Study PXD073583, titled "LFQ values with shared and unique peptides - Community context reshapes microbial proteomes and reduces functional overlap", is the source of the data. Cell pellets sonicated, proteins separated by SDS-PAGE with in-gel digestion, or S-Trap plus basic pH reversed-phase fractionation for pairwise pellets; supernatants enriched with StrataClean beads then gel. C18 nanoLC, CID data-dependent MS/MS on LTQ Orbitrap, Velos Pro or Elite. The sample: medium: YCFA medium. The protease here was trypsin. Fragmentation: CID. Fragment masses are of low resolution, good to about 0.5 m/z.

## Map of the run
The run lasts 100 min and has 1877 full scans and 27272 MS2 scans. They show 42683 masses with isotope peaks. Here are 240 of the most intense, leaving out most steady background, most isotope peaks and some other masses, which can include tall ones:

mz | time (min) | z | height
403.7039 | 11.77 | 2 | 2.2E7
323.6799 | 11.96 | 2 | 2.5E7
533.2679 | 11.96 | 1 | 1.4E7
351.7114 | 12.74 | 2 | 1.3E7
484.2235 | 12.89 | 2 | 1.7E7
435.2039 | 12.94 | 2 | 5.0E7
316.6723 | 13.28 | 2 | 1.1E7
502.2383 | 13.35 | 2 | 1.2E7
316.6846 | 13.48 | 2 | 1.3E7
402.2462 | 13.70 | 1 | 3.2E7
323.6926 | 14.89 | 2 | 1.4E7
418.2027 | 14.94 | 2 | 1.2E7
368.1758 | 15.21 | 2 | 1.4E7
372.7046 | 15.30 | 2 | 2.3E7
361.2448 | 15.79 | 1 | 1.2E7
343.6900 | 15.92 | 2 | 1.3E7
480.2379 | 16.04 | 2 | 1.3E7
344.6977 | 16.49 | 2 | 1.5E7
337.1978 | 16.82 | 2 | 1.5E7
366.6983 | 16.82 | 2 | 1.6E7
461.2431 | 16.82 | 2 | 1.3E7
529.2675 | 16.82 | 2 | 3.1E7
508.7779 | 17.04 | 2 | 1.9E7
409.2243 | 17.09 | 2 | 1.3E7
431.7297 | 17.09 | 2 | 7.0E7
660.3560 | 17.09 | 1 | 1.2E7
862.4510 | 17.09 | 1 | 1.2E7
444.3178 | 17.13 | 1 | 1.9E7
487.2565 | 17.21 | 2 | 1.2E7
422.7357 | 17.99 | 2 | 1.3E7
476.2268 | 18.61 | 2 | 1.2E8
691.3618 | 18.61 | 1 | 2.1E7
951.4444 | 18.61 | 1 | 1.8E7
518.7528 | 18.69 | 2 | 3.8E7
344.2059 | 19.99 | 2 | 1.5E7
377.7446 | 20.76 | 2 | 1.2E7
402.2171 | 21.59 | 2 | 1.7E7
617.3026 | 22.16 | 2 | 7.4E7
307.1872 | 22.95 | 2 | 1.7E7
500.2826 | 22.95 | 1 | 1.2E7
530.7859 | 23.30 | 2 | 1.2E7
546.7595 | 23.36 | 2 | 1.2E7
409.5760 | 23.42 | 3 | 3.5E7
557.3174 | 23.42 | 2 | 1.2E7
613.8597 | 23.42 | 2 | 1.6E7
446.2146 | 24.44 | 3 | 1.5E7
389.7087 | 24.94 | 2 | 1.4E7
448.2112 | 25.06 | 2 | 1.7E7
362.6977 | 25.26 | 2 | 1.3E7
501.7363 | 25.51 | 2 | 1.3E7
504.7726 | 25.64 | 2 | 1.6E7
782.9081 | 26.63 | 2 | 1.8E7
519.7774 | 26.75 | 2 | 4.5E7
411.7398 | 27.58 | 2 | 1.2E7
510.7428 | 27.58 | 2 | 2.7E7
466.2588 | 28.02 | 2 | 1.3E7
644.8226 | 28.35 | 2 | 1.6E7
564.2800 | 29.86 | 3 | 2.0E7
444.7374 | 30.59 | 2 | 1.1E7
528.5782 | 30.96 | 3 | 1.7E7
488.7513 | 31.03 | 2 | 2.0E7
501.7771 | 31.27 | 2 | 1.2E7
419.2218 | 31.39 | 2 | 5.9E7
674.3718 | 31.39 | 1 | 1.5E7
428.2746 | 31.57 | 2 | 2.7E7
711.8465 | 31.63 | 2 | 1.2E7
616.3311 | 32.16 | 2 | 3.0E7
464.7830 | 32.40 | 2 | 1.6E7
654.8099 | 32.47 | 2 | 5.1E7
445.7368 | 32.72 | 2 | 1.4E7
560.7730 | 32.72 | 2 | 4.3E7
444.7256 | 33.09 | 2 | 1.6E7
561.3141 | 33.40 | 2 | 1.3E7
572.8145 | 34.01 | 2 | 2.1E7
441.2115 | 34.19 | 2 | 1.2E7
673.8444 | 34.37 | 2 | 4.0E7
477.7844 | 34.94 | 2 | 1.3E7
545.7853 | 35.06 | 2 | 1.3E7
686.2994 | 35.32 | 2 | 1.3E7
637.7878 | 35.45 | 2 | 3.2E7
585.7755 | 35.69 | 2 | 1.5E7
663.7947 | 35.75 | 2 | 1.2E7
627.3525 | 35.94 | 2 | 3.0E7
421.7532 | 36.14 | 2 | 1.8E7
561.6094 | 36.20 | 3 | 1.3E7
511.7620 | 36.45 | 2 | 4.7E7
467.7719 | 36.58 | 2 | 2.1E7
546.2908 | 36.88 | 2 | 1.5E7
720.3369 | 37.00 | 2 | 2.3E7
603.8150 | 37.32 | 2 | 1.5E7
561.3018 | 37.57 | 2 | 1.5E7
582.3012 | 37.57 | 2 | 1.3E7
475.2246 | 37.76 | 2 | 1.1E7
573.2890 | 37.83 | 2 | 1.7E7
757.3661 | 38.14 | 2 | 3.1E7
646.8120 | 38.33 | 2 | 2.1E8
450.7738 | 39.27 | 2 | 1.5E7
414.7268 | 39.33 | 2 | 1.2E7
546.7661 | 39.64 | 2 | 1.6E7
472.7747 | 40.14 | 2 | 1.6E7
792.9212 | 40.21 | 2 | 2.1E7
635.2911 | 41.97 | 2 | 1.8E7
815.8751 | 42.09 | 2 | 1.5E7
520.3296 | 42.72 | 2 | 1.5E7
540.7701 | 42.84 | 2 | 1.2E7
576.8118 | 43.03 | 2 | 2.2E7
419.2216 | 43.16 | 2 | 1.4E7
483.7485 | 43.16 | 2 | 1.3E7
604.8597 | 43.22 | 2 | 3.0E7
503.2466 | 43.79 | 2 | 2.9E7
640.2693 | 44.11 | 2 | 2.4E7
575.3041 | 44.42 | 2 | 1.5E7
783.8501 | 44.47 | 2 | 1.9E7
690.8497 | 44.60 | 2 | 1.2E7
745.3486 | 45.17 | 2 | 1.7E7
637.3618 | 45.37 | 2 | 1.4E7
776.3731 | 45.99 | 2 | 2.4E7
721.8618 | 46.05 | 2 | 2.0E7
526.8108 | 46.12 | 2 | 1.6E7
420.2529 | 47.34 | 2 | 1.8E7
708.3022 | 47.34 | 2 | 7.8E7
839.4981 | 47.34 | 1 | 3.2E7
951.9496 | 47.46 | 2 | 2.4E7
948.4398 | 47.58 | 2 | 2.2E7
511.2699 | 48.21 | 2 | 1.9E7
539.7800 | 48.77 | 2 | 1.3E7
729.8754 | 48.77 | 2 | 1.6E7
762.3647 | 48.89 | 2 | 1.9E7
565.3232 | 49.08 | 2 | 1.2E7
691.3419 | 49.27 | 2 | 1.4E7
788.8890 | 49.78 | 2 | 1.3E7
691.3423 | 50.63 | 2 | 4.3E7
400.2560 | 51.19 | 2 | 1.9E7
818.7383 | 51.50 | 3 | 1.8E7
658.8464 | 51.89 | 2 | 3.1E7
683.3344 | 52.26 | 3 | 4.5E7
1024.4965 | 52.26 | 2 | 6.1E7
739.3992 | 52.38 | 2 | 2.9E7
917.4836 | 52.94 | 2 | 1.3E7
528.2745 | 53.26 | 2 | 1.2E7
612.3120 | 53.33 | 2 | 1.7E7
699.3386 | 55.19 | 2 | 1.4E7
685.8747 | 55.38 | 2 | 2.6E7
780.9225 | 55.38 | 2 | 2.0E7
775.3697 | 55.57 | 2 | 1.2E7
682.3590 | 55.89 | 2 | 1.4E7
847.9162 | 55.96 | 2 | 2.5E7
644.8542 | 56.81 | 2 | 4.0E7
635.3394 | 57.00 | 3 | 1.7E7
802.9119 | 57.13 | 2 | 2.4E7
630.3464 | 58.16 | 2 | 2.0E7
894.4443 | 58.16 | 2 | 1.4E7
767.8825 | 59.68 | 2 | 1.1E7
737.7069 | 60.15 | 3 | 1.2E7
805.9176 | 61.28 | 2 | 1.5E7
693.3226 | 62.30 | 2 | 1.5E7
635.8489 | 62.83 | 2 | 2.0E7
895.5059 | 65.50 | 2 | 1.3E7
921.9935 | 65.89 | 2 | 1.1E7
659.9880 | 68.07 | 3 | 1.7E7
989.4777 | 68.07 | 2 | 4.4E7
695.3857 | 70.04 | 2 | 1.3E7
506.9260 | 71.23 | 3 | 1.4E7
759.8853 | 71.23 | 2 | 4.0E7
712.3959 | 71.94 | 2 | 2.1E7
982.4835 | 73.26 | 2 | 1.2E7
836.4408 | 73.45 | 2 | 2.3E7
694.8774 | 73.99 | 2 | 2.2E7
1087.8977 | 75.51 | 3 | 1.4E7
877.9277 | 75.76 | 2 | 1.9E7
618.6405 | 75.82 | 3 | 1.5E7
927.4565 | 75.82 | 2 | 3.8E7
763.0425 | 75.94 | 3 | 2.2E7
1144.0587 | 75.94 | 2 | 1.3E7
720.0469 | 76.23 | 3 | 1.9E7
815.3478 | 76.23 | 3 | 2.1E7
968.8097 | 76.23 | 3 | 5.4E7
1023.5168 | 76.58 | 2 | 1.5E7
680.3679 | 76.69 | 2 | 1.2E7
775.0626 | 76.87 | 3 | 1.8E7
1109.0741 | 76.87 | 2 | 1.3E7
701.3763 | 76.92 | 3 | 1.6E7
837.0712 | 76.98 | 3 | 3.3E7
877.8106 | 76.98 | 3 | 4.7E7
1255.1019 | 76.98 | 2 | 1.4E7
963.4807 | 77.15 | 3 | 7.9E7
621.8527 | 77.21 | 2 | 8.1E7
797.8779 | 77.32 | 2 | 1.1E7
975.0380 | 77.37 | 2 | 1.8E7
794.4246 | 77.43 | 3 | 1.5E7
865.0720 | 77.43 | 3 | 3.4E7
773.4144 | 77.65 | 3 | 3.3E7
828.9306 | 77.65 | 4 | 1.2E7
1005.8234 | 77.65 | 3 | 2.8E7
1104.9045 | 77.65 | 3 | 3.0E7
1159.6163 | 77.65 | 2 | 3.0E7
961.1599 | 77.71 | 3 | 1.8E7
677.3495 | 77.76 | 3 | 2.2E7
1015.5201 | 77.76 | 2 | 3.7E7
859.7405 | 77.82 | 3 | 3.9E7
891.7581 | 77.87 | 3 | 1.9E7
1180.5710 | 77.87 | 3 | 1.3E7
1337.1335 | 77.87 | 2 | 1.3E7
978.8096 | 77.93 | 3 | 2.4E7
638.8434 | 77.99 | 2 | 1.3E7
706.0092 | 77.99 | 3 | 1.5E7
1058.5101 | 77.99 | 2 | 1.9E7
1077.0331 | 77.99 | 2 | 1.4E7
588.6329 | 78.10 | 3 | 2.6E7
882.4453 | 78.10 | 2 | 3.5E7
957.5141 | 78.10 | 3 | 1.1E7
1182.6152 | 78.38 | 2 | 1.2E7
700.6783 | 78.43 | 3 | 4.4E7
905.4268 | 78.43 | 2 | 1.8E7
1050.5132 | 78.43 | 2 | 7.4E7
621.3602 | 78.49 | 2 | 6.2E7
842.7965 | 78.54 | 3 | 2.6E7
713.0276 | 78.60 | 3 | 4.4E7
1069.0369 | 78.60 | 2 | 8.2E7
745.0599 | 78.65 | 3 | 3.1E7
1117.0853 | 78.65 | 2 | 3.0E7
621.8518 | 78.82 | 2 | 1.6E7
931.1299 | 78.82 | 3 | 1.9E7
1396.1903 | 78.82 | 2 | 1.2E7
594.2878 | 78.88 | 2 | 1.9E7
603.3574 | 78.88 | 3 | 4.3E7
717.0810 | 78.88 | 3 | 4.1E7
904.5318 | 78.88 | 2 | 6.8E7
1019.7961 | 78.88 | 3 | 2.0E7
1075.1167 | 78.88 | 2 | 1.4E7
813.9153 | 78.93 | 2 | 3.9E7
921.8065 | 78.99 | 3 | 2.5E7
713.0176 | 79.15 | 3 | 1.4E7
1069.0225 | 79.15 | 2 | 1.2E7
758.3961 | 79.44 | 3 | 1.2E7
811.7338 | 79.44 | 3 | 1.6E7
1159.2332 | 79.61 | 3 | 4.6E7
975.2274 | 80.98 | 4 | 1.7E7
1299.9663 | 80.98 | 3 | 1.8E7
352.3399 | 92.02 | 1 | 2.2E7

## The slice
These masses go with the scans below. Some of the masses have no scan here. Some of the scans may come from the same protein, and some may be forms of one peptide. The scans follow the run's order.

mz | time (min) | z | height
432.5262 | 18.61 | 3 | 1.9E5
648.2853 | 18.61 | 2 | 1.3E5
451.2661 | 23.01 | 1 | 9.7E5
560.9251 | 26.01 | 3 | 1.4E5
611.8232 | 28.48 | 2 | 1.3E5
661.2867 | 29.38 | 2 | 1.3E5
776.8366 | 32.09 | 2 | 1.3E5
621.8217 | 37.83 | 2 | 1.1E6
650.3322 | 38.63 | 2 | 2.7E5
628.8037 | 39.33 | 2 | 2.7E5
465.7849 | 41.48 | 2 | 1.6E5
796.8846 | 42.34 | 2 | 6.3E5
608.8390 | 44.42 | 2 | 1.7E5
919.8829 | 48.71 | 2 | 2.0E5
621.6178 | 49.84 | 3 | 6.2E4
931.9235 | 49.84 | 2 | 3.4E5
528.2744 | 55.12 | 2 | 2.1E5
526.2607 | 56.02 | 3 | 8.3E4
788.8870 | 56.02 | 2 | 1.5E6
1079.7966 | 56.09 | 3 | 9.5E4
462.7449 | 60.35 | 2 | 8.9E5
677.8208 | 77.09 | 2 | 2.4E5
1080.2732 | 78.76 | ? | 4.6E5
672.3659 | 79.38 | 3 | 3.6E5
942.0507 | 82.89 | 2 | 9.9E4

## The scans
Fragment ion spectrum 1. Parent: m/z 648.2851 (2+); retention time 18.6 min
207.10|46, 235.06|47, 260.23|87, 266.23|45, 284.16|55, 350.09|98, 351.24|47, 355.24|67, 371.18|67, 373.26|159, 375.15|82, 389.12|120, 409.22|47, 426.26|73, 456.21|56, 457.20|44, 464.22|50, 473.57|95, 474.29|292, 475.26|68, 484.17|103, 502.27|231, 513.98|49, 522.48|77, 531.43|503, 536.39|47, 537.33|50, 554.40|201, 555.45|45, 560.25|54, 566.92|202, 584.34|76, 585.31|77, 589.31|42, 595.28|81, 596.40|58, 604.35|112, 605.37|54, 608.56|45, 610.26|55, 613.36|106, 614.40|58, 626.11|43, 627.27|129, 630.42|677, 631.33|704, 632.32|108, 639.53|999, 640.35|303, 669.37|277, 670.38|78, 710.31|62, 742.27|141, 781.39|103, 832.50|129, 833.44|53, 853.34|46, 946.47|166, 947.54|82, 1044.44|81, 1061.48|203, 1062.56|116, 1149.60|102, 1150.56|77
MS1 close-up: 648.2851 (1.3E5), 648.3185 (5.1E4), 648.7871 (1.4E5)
Identified fragments:
284.16 y2
355.24 y3
426.26 y4
554.40 y5
669.37 y6
832.50 y7
946.47 y8
1061.48 y9
531.43 y9²⁺
566.92 y10²⁺
235.06 b2
350.09 b3
464.22 b4
627.27 b5
742.27 b6
1149.60 b10
266.23 y2-H2O
409.22 y4-NH3
536.39 y5-H2O
537.33 y5-NH3
1044.44 y9-NH3
610.26 b5-NH3
853.34 b7-NH3
207.10 a2
639.53 p-H2O²⁺
555.45 y5 M+1
670.38 y6 M+1
833.44 y7 M+1
947.54 y8 M+1
1062.56 y9 M+1
1150.56 b10 M+1
Assignment: YADNYDQAAHK, probability 99%
Protein: Peptidase M16C associated domain-containing protein (SAMN02745229_02313, A0A1M5ZJ45, Butyrivibrio fibrisolvens)

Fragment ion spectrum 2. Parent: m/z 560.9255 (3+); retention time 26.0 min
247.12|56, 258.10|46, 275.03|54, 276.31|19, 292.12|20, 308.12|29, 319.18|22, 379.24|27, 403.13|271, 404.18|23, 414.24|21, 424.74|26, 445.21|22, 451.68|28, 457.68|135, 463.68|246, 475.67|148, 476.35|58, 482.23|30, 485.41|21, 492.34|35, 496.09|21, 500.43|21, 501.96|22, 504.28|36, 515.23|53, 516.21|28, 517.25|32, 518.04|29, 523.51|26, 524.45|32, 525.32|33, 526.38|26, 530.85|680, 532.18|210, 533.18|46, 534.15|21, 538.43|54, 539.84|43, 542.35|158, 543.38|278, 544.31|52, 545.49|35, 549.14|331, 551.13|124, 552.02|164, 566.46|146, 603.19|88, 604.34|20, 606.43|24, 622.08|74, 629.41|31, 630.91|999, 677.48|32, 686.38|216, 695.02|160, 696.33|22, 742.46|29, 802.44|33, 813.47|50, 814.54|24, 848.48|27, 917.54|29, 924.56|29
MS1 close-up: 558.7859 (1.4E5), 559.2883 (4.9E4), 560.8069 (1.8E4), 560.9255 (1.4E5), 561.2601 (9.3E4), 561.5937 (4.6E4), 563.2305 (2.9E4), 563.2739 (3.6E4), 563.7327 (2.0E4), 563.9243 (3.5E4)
Identified fragments:
848.48 y7
424.74 y7²⁺
482.23 y8²⁺
530.85 y9²⁺
566.46 y10²⁺
630.91 y11²⁺
463.68 y12³⁺
403.13 b3-H2O
532.18 b4-H2O
603.19 b5-H2O
695.02 y12²⁺ or b12-H2O²⁺
604.34 b5-H2O M+1
Assignment: EYQEAPDSEEDLKK, probability 99%
Protein: Peptidase M16C associated domain-containing protein (SAMN02745229_02313, A0A1M5ZJ45, Butyrivibrio fibrisolvens)

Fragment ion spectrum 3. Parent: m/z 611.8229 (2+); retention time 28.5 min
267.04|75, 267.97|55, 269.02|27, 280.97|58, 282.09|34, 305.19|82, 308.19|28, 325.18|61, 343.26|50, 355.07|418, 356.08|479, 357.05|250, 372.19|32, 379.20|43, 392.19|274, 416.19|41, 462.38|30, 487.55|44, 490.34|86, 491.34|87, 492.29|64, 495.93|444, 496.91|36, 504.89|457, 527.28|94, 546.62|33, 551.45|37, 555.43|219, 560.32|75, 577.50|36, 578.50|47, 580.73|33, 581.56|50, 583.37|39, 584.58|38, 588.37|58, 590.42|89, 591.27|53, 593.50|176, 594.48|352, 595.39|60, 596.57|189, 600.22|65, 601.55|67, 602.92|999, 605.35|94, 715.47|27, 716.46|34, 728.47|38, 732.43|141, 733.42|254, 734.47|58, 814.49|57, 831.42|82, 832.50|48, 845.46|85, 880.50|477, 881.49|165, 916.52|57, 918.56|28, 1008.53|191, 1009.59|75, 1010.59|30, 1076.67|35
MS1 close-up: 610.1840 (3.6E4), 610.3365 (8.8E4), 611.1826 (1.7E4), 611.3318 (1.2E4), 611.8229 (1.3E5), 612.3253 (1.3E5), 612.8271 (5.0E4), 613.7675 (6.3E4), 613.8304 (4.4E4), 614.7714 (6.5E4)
Identified fragments:
305.19 y3
392.19 y4
491.34 y5
605.35 y6
733.42 y7
880.50 y8
1008.53 y9
504.89 y9²⁺
555.43 y10²⁺
343.26 b3
490.34 b4
732.43 b6
831.42 b7
918.56 b8
1076.67 b10
588.37 y6-NH3
716.46 y7-NH3
495.93 y9-H2O²⁺
325.18 b3-H2O
814.49 b7-NH3
462.38 a4
602.92 p-H2O²⁺
734.47 y7 M+1
832.50 b7 M+1
881.49 y8 M+1
1009.59 y9 M+1
Assignment: LTQFQNVSGTK, probability 99%
Protein: ATPase domain-containing protein (SAMN02745229_03359, A0A1M6CMB5, Butyrivibrio fibrisolvens)

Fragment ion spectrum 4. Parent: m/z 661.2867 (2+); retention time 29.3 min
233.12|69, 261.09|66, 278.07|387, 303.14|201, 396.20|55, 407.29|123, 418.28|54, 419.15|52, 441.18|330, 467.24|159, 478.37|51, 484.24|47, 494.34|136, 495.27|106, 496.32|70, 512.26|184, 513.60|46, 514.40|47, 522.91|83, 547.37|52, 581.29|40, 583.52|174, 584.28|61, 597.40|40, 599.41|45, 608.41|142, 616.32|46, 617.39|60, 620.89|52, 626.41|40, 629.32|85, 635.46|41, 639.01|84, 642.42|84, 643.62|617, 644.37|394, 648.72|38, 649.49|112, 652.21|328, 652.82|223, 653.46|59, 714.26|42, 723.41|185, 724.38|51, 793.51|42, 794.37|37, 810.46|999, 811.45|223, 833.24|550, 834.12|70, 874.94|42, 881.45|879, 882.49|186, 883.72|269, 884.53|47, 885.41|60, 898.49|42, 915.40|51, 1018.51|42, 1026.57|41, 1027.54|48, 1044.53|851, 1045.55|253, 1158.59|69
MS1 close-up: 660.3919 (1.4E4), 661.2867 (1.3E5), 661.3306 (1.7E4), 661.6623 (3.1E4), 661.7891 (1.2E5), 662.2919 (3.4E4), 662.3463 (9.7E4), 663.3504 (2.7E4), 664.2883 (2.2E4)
Identified fragments:
407.29 y3
494.34 y4
608.41 y5
723.41 y6
810.46 y7
881.45 y8
1044.53 y9
522.91 y9²⁺
278.07 b2
441.18 b3
512.26 b4
599.41 b5
714.26 b6
915.40 b8
1026.57 y9-H2O
1027.54 y9-NH3
261.09 b2-NH3
581.29 b5-H2O
898.49 b8-NH3
484.24 a4
652.21 p-H2O²⁺
724.38 y6 M+1
811.45 y7 M+1
882.49 y8 M+1
1045.55 y9 M+1
Assignment: YNYASDNSPYK, probability 99%
Protein: DUF4178 domain-containing protein (SAMN02745229_02413, A0A1M5ZMT1, Butyrivibrio fibrisolvens)

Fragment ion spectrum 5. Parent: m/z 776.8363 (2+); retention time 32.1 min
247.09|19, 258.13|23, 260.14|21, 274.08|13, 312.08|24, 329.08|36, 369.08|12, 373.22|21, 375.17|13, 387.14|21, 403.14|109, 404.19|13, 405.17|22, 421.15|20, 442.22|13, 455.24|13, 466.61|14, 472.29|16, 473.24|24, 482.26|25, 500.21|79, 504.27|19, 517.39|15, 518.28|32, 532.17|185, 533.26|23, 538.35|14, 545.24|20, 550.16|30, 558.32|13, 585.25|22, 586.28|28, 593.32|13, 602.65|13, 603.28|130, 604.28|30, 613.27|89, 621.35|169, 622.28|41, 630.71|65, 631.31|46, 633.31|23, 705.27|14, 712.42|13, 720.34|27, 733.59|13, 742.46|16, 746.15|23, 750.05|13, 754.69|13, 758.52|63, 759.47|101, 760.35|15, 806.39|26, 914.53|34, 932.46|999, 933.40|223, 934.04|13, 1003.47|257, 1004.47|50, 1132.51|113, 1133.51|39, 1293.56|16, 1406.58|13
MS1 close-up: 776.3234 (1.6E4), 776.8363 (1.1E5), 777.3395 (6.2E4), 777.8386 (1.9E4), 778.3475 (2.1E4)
Identified fragments:
260.14 y2
504.27 y4
633.31 y5
720.34 y6
932.46 y8
1003.47 y9
1132.51 y10
630.71 y11²⁺
421.15 b3
550.16 b4
621.35 b5
914.53 y8-H2O
403.14 b3-H2O
532.17 b4-H2O
603.28 b5-H2O
622.28 b5 M+1
933.40 y8 M+1
1004.47 y9 M+1
1133.51 y10 M+1
Assignment: EYQEAPDSEEDLK, probability 99%
Protein: Peptidase M16C associated domain-containing protein (SAMN02745229_02313, A0A1M5ZJ45, Butyrivibrio fibrisolvens)

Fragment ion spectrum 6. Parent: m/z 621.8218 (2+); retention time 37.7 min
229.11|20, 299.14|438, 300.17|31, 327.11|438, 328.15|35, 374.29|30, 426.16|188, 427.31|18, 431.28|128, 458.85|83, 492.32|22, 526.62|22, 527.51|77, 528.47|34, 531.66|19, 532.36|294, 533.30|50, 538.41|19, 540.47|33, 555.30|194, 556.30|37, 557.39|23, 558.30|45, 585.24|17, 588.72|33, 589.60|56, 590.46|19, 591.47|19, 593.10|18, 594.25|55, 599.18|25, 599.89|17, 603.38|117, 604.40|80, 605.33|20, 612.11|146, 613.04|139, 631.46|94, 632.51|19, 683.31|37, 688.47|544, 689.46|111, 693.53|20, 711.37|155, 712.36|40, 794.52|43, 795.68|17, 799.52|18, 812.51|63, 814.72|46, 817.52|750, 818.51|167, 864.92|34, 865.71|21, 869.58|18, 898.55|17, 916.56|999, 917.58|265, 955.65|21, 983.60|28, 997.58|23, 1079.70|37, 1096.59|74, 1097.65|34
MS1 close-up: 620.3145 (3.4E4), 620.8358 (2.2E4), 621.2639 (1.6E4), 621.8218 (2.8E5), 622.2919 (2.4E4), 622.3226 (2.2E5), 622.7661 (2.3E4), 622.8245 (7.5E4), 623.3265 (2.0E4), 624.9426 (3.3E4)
Identified fragments:
374.29 y4
431.28 y5
532.36 y6
631.46 y7
688.47 y8
817.52 y9
916.56 y10
458.85 y10²⁺
1079.70 y11
540.47 y11²⁺
327.11 b2
426.16 b3
555.30 b4
711.37 b6
812.51 b7
997.58 b10
1096.59 b11
799.52 y9-H2O
594.25 b5-H2O
794.52 b7-H2O
299.14 a2
427.31 b3 M+1
533.30 y6 M+1
556.30 b4 M+1
632.51 y7 M+1
689.46 y8 M+1
712.36 b6 M+1
795.68 b7-H2O M+1
818.51 y9 M+1
917.58 y10 M+1
1097.65 b11 M+1
Assignment: YYVEGVTGGAVK, probability 99%
Protein: Arabinogalactan oligomer / maltooligosaccharide transport system permease protein (SAMN02745229_03144, A0A1M6BEH7, Butyrivibrio fibrisolvens)

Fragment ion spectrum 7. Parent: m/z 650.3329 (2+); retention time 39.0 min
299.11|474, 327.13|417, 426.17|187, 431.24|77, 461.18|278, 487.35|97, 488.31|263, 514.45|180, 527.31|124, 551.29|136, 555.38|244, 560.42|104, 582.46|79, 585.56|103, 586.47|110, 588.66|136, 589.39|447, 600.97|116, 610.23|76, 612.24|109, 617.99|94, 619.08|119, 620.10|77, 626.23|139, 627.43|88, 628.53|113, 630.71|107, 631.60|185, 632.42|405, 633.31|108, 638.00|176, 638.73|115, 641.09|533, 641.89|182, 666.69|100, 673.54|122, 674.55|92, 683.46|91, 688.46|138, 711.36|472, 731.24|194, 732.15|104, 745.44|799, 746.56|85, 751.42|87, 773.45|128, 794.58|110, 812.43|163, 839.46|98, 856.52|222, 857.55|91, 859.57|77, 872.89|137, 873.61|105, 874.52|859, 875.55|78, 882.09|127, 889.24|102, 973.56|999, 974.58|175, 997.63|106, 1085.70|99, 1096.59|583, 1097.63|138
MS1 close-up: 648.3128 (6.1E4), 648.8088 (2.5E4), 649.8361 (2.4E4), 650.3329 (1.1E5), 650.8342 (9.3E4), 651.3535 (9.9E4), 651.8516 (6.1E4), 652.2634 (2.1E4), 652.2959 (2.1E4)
Against scan 6, this peptide measures about 57.02 Da heavier. Shared peaks include scan 6's b2, b3, b4, b6, b7, b10 and b11. Moved by the same mass: that scan's y4 to 431.24 (y5 here), y5 to 488.31 (y6 here), y6 to 589.39 (y7 here), y7 to 688.46 (y8 here), y8 to 745.44 (y9 here).
Identified fragments:
431.24 y5
488.31 y6
589.39 y7
688.46 y8
745.44 y9
874.52 y10
973.56 y11
487.35 y11²⁺
327.13 b2
426.17 b3
555.38 b4
612.24 b5
711.36 b6
812.43 b7
997.63 b10
1096.59 b11
856.52 y10-H2O
299.11 a2
527.31 a4
641.09 p-H2O²⁺
746.56 y9 M+1
857.55 y10-H2O M+1
875.55 y10 M+1
974.58 y11 M+1
1097.63 b11 M+1
Assignment: YYVEGVTGGAVKG, probability 99%
Protein: Arabinogalactan oligomer / maltooligosaccharide transport system permease protein (SAMN02745229_03144, A0A1M6BEH7, Butyrivibrio fibrisolvens)

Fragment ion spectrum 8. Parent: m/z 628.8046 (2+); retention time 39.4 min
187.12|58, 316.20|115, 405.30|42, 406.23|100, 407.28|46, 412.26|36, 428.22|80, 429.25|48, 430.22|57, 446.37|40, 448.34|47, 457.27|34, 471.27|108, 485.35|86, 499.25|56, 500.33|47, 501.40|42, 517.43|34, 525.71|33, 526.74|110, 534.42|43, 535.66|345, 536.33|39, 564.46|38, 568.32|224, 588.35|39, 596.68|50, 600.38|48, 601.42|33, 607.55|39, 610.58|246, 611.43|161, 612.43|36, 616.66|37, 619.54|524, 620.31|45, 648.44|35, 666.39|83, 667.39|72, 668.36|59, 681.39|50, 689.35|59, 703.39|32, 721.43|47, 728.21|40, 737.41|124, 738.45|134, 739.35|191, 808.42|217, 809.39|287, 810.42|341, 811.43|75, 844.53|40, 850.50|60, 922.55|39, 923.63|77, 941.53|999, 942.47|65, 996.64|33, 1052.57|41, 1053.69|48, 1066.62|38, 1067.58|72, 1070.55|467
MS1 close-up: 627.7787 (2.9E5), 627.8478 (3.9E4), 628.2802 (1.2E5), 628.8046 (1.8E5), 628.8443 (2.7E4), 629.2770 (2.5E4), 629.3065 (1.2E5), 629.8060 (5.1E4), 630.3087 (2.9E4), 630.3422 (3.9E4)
Identified fragments:
405.30 y3
568.32 y4
681.39 y5
844.53 y6
941.53 y7
471.27 y7²⁺
1070.55 y8
535.66 y8²⁺
187.12 b2
316.20 b3
689.35 b6
923.63 y7-H2O
1052.57 y8-H2O
526.74 y8-H2O²⁺
619.54 p-H2O²⁺
942.47 y7 M+1
Assignment: SVEPYIYEEK, probability 99%
Protein: Peptidase M16C associated domain-containing protein (SAMN02745229_02313, A0A1M5ZJ45, Butyrivibrio fibrisolvens)

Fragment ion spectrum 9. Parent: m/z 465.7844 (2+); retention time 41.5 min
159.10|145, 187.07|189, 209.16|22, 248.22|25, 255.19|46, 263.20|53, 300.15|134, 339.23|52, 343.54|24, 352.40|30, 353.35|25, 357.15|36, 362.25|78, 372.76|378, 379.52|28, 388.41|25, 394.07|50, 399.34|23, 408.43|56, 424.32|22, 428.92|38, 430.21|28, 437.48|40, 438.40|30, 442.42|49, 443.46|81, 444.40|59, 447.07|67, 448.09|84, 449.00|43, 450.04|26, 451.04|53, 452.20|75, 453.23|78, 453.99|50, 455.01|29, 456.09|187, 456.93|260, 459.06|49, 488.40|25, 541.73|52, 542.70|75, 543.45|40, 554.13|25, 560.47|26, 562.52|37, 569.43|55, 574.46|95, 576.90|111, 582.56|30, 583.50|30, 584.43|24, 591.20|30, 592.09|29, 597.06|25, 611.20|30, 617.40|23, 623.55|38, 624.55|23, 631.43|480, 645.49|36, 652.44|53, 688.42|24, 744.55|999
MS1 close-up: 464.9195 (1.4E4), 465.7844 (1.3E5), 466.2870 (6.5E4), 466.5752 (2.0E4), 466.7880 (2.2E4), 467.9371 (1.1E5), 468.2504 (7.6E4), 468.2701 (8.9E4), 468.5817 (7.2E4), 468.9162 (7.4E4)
Identified fragments:
248.22 y2
362.25 y3
574.46 y5
631.43 y6
744.55 y7
372.76 y7²⁺
187.07 b2
300.15 b3
569.43 b6
339.23 b4-H2O
159.10 a2
456.93 p-H2O²⁺
Assignment: SVLGLVNTK, probability 98%
Protein: Peptidase M16C associated domain-containing protein (SAMN02745229_02313, A0A1M5ZJ45, Butyrivibrio fibrisolvens)

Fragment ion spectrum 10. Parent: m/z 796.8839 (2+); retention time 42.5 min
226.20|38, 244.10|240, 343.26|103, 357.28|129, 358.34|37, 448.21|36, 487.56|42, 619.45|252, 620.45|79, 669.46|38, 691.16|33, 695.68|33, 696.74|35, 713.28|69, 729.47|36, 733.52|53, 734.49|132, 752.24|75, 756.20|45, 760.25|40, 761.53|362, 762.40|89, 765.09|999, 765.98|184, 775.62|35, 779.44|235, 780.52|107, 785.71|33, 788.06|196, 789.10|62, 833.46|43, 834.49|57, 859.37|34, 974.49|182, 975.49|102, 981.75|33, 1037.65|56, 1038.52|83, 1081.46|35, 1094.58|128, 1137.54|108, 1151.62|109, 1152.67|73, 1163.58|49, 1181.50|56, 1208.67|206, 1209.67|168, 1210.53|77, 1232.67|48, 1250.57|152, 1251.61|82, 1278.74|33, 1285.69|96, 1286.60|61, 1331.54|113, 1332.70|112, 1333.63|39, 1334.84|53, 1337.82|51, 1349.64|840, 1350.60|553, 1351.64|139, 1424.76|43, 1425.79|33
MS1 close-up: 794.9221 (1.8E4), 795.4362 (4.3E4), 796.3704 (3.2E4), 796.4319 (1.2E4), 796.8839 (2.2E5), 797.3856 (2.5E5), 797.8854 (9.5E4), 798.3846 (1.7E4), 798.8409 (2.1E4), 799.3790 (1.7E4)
Identified fragments:
244.10 y2
343.26 y3
619.45 y5
734.49 y6
833.46 y7
1037.65 y9
1094.58 y10
1151.62 y11
1208.67 y12
1337.82 y13
669.46 y13²⁺
1424.76 y14
761.53 y15²⁺
760.25 b9
859.37 b10
974.49 b11
1137.54 b12
1250.57 b13
1349.64 b14
226.20 y2-H2O
1232.67 b13-H2O
1331.54 b14-H2O
357.28 a4
788.06 p-H2O²⁺
620.45 y5 M+1
975.49 b11 M+1
1152.67 y11 M+1
1209.67 y12 M+1
1251.61 b13 M+1
1332.70 b14-H2O M+1
1350.60 b14 M+1
1425.79 y14 M+1
Assignment: APSEGGGGM[Oxidation]VDYLVPK, probability 99%
Protein: Arabinogalactan oligomer / maltooligosaccharide transport system permease protein (SAMN02745229_03144, A0A1M6BEH7, Butyrivibrio fibrisolvens)

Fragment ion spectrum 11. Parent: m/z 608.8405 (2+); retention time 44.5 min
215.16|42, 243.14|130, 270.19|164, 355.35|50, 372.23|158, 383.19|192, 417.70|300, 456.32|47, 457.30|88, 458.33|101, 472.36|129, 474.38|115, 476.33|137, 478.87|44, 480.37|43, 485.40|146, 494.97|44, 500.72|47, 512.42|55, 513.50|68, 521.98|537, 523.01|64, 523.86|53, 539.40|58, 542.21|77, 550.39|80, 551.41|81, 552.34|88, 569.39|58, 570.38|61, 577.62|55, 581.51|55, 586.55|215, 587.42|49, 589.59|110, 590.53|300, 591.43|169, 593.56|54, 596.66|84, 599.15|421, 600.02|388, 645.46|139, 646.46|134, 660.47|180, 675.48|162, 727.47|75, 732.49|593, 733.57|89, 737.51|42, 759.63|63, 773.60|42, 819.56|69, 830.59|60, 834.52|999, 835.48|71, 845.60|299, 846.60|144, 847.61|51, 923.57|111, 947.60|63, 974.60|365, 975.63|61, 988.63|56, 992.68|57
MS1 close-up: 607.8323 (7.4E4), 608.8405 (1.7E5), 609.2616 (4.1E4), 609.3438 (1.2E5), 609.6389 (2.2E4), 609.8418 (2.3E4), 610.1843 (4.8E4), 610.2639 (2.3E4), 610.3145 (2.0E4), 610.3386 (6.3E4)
Identified fragments:
474.38 y4
675.48 y7
732.49 y8
845.60 y9
974.60 y10
552.34 y11²⁺
243.14 b2
372.23 b3
485.40 b4
542.21 b5
456.32 y4-H2O
215.16 a2
457.30 a4
733.57 y8 M+1
846.60 y9 M+1
975.63 y10 M+1
Assignment: IEEIGGGSILTK, probability 99%
Protein: ATPase domain-containing protein (SAMN02745229_03359, A0A1M6CMB5, Butyrivibrio fibrisolvens)

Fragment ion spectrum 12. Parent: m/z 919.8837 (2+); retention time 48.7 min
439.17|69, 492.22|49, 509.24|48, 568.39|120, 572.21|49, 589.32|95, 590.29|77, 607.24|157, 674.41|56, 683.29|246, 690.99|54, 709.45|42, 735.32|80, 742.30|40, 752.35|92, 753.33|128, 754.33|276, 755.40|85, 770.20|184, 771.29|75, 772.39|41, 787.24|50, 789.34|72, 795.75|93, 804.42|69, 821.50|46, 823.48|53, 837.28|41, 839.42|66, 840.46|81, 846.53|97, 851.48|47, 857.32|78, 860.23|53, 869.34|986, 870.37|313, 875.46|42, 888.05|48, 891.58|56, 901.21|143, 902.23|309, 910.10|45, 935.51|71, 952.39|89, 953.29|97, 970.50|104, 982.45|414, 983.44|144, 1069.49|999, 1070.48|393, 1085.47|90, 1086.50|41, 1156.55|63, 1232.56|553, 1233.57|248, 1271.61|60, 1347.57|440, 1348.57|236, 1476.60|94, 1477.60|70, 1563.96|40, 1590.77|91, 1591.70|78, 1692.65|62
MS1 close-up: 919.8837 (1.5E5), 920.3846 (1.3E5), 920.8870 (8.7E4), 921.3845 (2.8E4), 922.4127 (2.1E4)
Identified fragments:
439.17 y3
568.39 y4
683.29 y5
754.33 y6
869.34 y7
982.45 y8
1069.49 y9
1232.56 y10
1347.57 y11
674.41 y11²⁺
1476.60 y12
1590.77 y13
795.75 y13²⁺
846.53 y14²⁺
492.22 b4
607.24 b5
770.20 b6
857.32 b7
970.50 b8
1085.47 b9
1156.55 b10
1271.61 b11
1692.65 b14
851.48 y7-H2O
589.32 b5-H2O
752.35 b6-H2O
753.33 b6-NH3
839.42 b7-H2O
952.39 b8-H2O
742.30 a6
755.40 y6 M+1
771.29 b6 M+1
870.37 y7 M+1
983.44 y8 M+1
1070.48 y9 M+1
1086.50 b9 M+1
1233.57 y10 M+1
1348.57 y11 M+1
1477.60 y12 M+1
1591.70 y13 M+1
Assignment: FTNEDYSIDADEYEK, probability 99%
Protein: ATPase domain-containing protein (SAMN02745229_03359, A0A1M6CMB5, Butyrivibrio fibrisolvens)

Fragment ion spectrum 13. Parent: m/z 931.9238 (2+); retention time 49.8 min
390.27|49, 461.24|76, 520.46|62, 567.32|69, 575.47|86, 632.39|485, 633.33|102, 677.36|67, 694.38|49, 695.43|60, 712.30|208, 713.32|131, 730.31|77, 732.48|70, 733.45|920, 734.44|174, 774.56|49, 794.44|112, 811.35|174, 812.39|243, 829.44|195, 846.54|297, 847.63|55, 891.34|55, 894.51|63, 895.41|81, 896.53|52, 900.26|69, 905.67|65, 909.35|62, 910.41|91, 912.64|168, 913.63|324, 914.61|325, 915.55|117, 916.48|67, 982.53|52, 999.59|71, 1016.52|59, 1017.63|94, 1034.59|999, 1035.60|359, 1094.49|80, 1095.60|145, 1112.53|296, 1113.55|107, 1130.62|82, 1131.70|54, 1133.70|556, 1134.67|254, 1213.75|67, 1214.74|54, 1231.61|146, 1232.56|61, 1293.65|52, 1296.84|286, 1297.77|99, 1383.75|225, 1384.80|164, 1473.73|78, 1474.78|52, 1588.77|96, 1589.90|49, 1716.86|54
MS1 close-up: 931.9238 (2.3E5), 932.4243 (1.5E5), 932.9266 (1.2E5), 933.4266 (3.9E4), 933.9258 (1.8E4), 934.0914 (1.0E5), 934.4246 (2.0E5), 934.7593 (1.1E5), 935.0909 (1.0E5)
Identified fragments:
390.27 y3
461.24 y4
575.47 y5
632.39 y6
733.45 y7
846.54 y8
1034.59 y10
1133.70 y11
1296.84 y12
1383.75 y13
567.32 b5
730.31 b6
829.44 b7
1130.62 b10
1231.61 b11
1473.73 b14
1588.77 b15
1716.86 b16
1016.52 y10-H2O
712.30 b6-H2O
811.35 b7-H2O
812.39 b7-NH3
999.59 b9-H2O
1112.53 b10-H2O
1213.75 b11-H2O
1017.63 b9 or y10-NH3
633.33 y6 M+1
734.44 y7 M+1
847.63 y8 M+1
1035.60 y10 M+1
1131.70 b10 M+1
1134.67 y11 M+1
1232.56 b11 M+1
1297.77 y12 M+1
1384.80 y13 M+1
1474.78 b14 M+1
1589.90 b15 M+1
Assignment: SDNYSYVTSITGNADQK, probability 99%
Protein: DUF4178 domain-containing protein (SAMN02745229_02413, A0A1M5ZMT1, Butyrivibrio fibrisolvens)

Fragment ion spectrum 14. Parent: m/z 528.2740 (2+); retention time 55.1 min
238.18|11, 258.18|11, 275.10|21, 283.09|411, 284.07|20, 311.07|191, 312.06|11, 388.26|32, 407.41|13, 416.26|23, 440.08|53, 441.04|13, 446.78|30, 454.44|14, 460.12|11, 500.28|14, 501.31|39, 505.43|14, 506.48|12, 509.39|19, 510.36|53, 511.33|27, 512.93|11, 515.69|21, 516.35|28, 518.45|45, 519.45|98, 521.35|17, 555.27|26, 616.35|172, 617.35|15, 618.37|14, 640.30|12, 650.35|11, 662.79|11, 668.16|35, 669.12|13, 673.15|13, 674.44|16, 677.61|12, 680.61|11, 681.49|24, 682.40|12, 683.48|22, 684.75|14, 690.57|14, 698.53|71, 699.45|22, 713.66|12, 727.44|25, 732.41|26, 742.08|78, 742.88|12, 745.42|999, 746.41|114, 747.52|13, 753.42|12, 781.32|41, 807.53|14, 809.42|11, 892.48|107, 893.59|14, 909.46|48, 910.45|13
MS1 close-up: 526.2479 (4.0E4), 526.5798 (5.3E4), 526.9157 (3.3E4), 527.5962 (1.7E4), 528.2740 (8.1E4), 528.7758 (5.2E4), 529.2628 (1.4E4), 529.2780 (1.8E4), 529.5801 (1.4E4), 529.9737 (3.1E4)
Identified fragments:
275.10 y2
388.26 y3
501.31 y4
616.35 y5
745.42 y6
892.48 y7
446.78 y7²⁺
311.07 b2
440.08 b3
555.27 b4
668.16 b5
781.32 b6
909.46 b7
727.44 y6-H2O
283.09 a2
519.45 p-H2O²⁺
441.04 b3 M+1
617.35 y5 M+1
669.12 b5 M+1
746.41 y6 M+1
893.59 y7 M+1
910.45 b7 M+1
Assignment: YFEDLIQK, probability 99%
Protein: Peptidase M16C associated domain-containing protein (SAMN02745229_02313, A0A1M5ZJ45, Butyrivibrio fibrisolvens)

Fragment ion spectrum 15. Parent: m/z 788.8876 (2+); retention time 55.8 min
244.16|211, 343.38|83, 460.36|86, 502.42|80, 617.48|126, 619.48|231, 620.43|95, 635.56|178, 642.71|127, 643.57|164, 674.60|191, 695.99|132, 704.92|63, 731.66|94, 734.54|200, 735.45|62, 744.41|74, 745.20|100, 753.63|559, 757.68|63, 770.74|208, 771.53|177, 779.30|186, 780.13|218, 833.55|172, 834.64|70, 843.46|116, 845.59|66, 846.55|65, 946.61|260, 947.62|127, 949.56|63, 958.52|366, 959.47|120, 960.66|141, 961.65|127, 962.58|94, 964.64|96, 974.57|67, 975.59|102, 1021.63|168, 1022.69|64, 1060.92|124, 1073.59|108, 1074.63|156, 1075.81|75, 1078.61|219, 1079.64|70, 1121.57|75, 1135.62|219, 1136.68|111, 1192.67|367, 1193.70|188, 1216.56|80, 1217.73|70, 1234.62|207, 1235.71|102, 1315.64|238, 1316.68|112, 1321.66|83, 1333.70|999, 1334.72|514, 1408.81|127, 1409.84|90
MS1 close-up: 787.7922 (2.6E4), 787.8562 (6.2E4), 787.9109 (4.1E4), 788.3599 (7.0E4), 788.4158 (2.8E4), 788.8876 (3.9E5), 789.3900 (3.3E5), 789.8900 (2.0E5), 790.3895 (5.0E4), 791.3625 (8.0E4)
Against scan 10, this peptide measures about 15.99 Da lighter. The peaks in common include scan 10's y2, y3, y5, y6 and y7. Moved by the same mass: scan 10's b9 to 744.41, b10 to 843.46, b11 to 958.52, b12 to 1121.57, b13 to 1234.62.
Identified fragments:
244.16 y2
343.38 y3
619.48 y5
734.54 y6
833.55 y7
964.64 y8
1021.63 y9
1078.61 y10
1135.62 y11
1192.67 y12
1321.66 y13
1408.81 y14
704.92 y14²⁺
753.63 y15²⁺
744.41 b9
843.46 b10
958.52 b11
1121.57 b12
1234.62 b13
1333.70 b14
946.61 y8-H2O
1216.56 b13-H2O
1315.64 b14-H2O
780.13 p-H2O²⁺
620.43 y5 M+1
735.45 y6 M+1
834.64 y7 M+1
947.62 y8-H2O M+1
959.47 b11 M+1
1022.69 y9 M+1
1079.64 y10 M+1
1136.68 y11 M+1
1193.70 y12 M+1
1217.73 b13-H2O M+1
1235.71 b13 M+1
1316.68 b14-H2O M+1
1334.72 b14 M+1
1409.84 y14 M+1
Assignment: APSEGGGGMVDYLVPK, probability 99%
Protein: Arabinogalactan oligomer / maltooligosaccharide transport system permease protein (SAMN02745229_03144, A0A1M6BEH7, Butyrivibrio fibrisolvens)

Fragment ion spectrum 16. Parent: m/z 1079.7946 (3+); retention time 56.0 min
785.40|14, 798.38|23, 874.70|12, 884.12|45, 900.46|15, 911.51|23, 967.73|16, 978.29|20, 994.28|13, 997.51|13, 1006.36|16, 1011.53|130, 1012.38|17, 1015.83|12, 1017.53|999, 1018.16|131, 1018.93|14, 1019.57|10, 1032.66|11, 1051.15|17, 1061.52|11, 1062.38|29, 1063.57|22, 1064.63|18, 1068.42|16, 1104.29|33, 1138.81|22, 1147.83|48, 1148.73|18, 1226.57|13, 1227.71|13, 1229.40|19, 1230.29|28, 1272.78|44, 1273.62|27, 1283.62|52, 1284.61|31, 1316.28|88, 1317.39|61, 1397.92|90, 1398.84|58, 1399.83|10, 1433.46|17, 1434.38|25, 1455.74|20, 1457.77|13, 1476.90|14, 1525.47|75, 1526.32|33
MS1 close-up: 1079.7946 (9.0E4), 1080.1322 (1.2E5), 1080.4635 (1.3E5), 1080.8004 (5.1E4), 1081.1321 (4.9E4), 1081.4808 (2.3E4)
Identified fragments:
1283.62 y11
1018.16 y18²⁺
1104.29 y20²⁺
1147.83 y21²⁺
1272.78 y23²⁺
1316.28 y24²⁺
1397.92 y25²⁺
1525.47 y28²⁺
1017.53 y28³⁺
1138.81 y21-H2O²⁺
1011.53 y28-H2O³⁺ or y28-NH3³⁺
1284.61 y11 M+1
Assignment: STPSAYSSYSGDTIHDIGN[Deamidated]GYYDSYSSSVR, probability 90%
Protein: DUF4178 domain-containing protein (SAMN02745229_02413, A0A1M5ZMT1, Butyrivibrio fibrisolvens)

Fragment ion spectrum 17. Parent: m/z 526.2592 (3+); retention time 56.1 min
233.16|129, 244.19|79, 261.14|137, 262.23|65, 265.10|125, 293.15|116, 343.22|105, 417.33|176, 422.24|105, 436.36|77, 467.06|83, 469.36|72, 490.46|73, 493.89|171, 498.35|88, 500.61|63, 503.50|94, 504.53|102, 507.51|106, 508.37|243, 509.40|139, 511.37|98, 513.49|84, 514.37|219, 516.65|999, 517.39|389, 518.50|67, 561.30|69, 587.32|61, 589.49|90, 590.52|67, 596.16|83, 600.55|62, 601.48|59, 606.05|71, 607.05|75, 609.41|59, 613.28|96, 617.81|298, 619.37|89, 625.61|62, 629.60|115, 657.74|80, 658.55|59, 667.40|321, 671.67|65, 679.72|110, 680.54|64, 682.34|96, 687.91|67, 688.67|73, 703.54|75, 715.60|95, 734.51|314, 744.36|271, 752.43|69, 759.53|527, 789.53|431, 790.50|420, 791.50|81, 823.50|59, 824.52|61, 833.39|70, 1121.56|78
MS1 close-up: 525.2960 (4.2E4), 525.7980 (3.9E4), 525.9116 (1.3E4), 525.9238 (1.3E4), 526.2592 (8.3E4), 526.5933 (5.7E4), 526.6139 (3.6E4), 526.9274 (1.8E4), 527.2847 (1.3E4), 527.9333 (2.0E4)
Same neutral mass as scan 15, in a different charge state and at about the same time. Shared peaks include that scan's b9, b12, y2, y3, y5, y6 and y7.
Identified fragments:
244.19 y2
343.22 y3
619.37 y5
734.51 y6
833.39 y7
417.33 y7²⁺
511.37 y9²⁺
613.28 b8
744.36 b9
422.24 b10²⁺
1121.56 b12
561.30 b12²⁺
617.81 b13²⁺
667.40 b14²⁺
Assignment: APSEGGGGMVDYLVPK, probability 90%
Protein: Arabinogalactan oligomer / maltooligosaccharide transport system permease protein (SAMN02745229_03144, A0A1M6BEH7, Butyrivibrio fibrisolvens)

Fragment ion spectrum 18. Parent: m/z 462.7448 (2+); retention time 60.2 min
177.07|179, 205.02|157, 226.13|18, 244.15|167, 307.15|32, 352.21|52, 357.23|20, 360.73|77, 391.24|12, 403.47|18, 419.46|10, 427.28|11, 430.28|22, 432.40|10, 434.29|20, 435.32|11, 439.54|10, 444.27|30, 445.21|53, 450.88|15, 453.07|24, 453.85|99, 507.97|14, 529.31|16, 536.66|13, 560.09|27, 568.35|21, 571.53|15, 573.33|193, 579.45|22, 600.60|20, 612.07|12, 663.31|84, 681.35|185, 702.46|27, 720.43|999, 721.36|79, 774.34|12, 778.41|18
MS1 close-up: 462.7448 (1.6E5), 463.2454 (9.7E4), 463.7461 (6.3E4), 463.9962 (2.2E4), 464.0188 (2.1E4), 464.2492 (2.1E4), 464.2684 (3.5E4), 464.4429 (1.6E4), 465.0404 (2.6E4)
Identified fragments:
244.15 y2
357.23 y3
573.33 y5
720.43 y6
360.73 y6²⁺
205.02 b2
352.21 b3
568.35 b5
681.35 b6
778.41 b7
702.46 y6-H2O
663.31 b6-H2O
177.07 a2
453.85 p-H2O²⁺
721.36 y6 M+1
Assignment: GFFDTIPK, probability 99%
Protein: Arabinogalactan oligomer / maltooligosaccharide transport system permease protein (SAMN02745229_03144, A0A1M6BEH7, Butyrivibrio fibrisolvens)

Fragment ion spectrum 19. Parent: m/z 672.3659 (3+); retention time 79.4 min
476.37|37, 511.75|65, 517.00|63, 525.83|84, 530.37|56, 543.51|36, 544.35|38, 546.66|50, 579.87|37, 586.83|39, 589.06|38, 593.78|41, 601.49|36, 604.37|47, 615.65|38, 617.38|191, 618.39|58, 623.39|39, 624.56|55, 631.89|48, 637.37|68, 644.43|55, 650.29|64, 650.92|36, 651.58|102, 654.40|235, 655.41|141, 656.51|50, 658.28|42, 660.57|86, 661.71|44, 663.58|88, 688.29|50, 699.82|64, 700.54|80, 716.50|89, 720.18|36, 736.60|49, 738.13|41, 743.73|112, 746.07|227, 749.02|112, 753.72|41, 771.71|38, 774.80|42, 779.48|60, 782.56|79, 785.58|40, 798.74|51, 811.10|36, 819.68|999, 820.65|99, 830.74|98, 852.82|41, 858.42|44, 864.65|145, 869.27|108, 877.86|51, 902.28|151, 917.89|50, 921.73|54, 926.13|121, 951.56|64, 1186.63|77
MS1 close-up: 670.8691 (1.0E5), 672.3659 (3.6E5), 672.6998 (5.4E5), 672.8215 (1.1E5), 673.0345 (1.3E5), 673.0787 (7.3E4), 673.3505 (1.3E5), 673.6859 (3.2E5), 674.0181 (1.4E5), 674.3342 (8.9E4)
Identified fragments:
530.37 y4
617.38 y5
716.50 y6
902.28 y16²⁺
624.56 b6
1186.63 b11
743.73 b14²⁺
864.65 b16²⁺
618.39 y5 M+1
Assignment: VLPSNIDNAFDLVSEIIR, probability 90%
Protein: Peptidase M16C associated domain-containing protein (SAMN02745229_02313, A0A1M5ZJ45, Butyrivibrio fibrisolvens)

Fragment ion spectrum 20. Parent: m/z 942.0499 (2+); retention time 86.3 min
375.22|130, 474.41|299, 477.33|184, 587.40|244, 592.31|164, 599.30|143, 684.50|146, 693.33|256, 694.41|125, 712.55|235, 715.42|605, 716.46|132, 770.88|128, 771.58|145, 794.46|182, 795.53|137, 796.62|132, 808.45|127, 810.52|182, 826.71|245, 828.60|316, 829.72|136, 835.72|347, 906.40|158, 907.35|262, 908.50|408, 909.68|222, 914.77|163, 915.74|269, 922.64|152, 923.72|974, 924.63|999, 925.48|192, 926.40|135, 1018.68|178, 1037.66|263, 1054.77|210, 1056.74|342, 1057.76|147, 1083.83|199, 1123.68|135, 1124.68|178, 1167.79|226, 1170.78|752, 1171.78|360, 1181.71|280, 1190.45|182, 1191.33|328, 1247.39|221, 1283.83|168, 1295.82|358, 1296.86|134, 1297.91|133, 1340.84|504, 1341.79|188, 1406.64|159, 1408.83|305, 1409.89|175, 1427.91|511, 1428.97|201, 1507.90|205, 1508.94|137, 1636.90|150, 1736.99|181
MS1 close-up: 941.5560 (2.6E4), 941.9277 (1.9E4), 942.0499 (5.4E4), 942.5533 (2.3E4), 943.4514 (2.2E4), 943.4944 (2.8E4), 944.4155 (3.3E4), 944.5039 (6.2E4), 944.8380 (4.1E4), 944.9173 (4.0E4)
Identified fragments: -
Assignment: none found

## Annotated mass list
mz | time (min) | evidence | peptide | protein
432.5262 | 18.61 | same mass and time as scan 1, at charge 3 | YADNYDQAAHK | Peptidase M16C associated domain-containing protein (A0A1M5ZJ45)
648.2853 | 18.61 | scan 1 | YADNYDQAAHK | Peptidase M16C associated domain-containing protein (A0A1M5ZJ45)
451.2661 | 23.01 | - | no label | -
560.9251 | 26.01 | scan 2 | EYQEAPDSEEDLKK | Peptidase M16C associated domain-containing protein (A0A1M5ZJ45)
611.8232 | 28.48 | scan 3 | LTQFQNVSGTK | ATPase domain-containing protein (A0A1M6CMB5)
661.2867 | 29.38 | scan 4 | YNYASDNSPYK | DUF4178 domain-containing protein (A0A1M5ZMT1)
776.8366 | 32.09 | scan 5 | EYQEAPDSEEDLK | Peptidase M16C associated domain-containing protein (A0A1M5ZJ45)
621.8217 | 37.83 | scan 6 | YYVEGVTGGAVK | Arabinogalactan oligomer / maltooligosaccharide transport system permease protein (A0A1M6BEH7)
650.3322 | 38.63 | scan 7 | YYVEGVTGGAVKG | Arabinogalactan oligomer / maltooligosaccharide transport system permease protein (A0A1M6BEH7)
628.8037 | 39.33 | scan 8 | SVEPYIYEEK | Peptidase M16C associated domain-containing protein (A0A1M5ZJ45)
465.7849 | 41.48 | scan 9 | SVLGLVNTK | Peptidase M16C associated domain-containing protein (A0A1M5ZJ45)
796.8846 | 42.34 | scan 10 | APSEGGGGM[Oxidation]VDYLVPK | Arabinogalactan oligomer / maltooligosaccharide transport system permease protein (A0A1M6BEH7)
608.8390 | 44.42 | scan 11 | IEEIGGGSILTK | ATPase domain-containing protein (A0A1M6CMB5)
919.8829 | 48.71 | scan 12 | FTNEDYSIDADEYEK | ATPase domain-containing protein (A0A1M6CMB5)
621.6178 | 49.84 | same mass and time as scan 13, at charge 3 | SDNYSYVTSITGNADQK | DUF4178 domain-containing protein (A0A1M5ZMT1)
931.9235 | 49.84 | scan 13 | SDNYSYVTSITGNADQK | DUF4178 domain-containing protein (A0A1M5ZMT1)
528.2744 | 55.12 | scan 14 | YFEDLIQK | Peptidase M16C associated domain-containing protein (A0A1M5ZJ45)
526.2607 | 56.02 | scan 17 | APSEGGGGMVDYLVPK | Arabinogalactan oligomer / maltooligosaccharide transport system permease protein (A0A1M6BEH7)
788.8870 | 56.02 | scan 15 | APSEGGGGMVDYLVPK | Arabinogalactan oligomer / maltooligosaccharide transport system permease protein (A0A1M6BEH7)
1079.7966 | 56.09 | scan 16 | STPSAYSSYSGDTIHDIGN[Deamidated]GYYDSYSSSVR | DUF4178 domain-containing protein (A0A1M5ZMT1)
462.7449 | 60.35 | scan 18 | GFFDTIPK | Arabinogalactan oligomer / maltooligosaccharide transport system permease protein (A0A1M6BEH7)
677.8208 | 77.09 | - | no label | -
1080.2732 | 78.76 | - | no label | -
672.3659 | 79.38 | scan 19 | VLPSNIDNAFDLVSEIIR | Peptidase M16C associated domain-containing protein (A0A1M5ZJ45)
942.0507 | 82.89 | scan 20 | no label | -

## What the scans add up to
- Scans 1, 2, 5, 8, 9, 14 and 19: 7 peptides of Peptidase M16C associated domain-containing protein (SAMN02745229_02313, A0A1M5ZJ45, Butyrivibrio fibrisolvens). These scans cover residues 442-449, 504-517, 529-538, 580-588, 632-649 and 712-722 of its 972 residues.
- Scans 3, 11 and 12: 3 peptides of ATPase domain-containing protein (SAMN02745229_03359, A0A1M6CMB5, Butyrivibrio fibrisolvens). These scans cover residues 279-290, 410-424 and 429-439 of its 473 residues.
- Scans 4, 13 and 16: 3 peptides of DUF4178 domain-containing protein (SAMN02745229_02413, A0A1M5ZMT1, Butyrivibrio fibrisolvens). These scans cover residues 188-204, 280-290 and 317-346 of its 361 residues.
- Scans 6, 7, 10, 15, 17 and 18: 4 peptides of Arabinogalactan oligomer / maltooligosaccharide transport system permease protein (SAMN02745229_03144, A0A1M6BEH7, Butyrivibrio fibrisolvens). These scans cover residues 43-58, 169-176 and 277-289 of its 289 residues.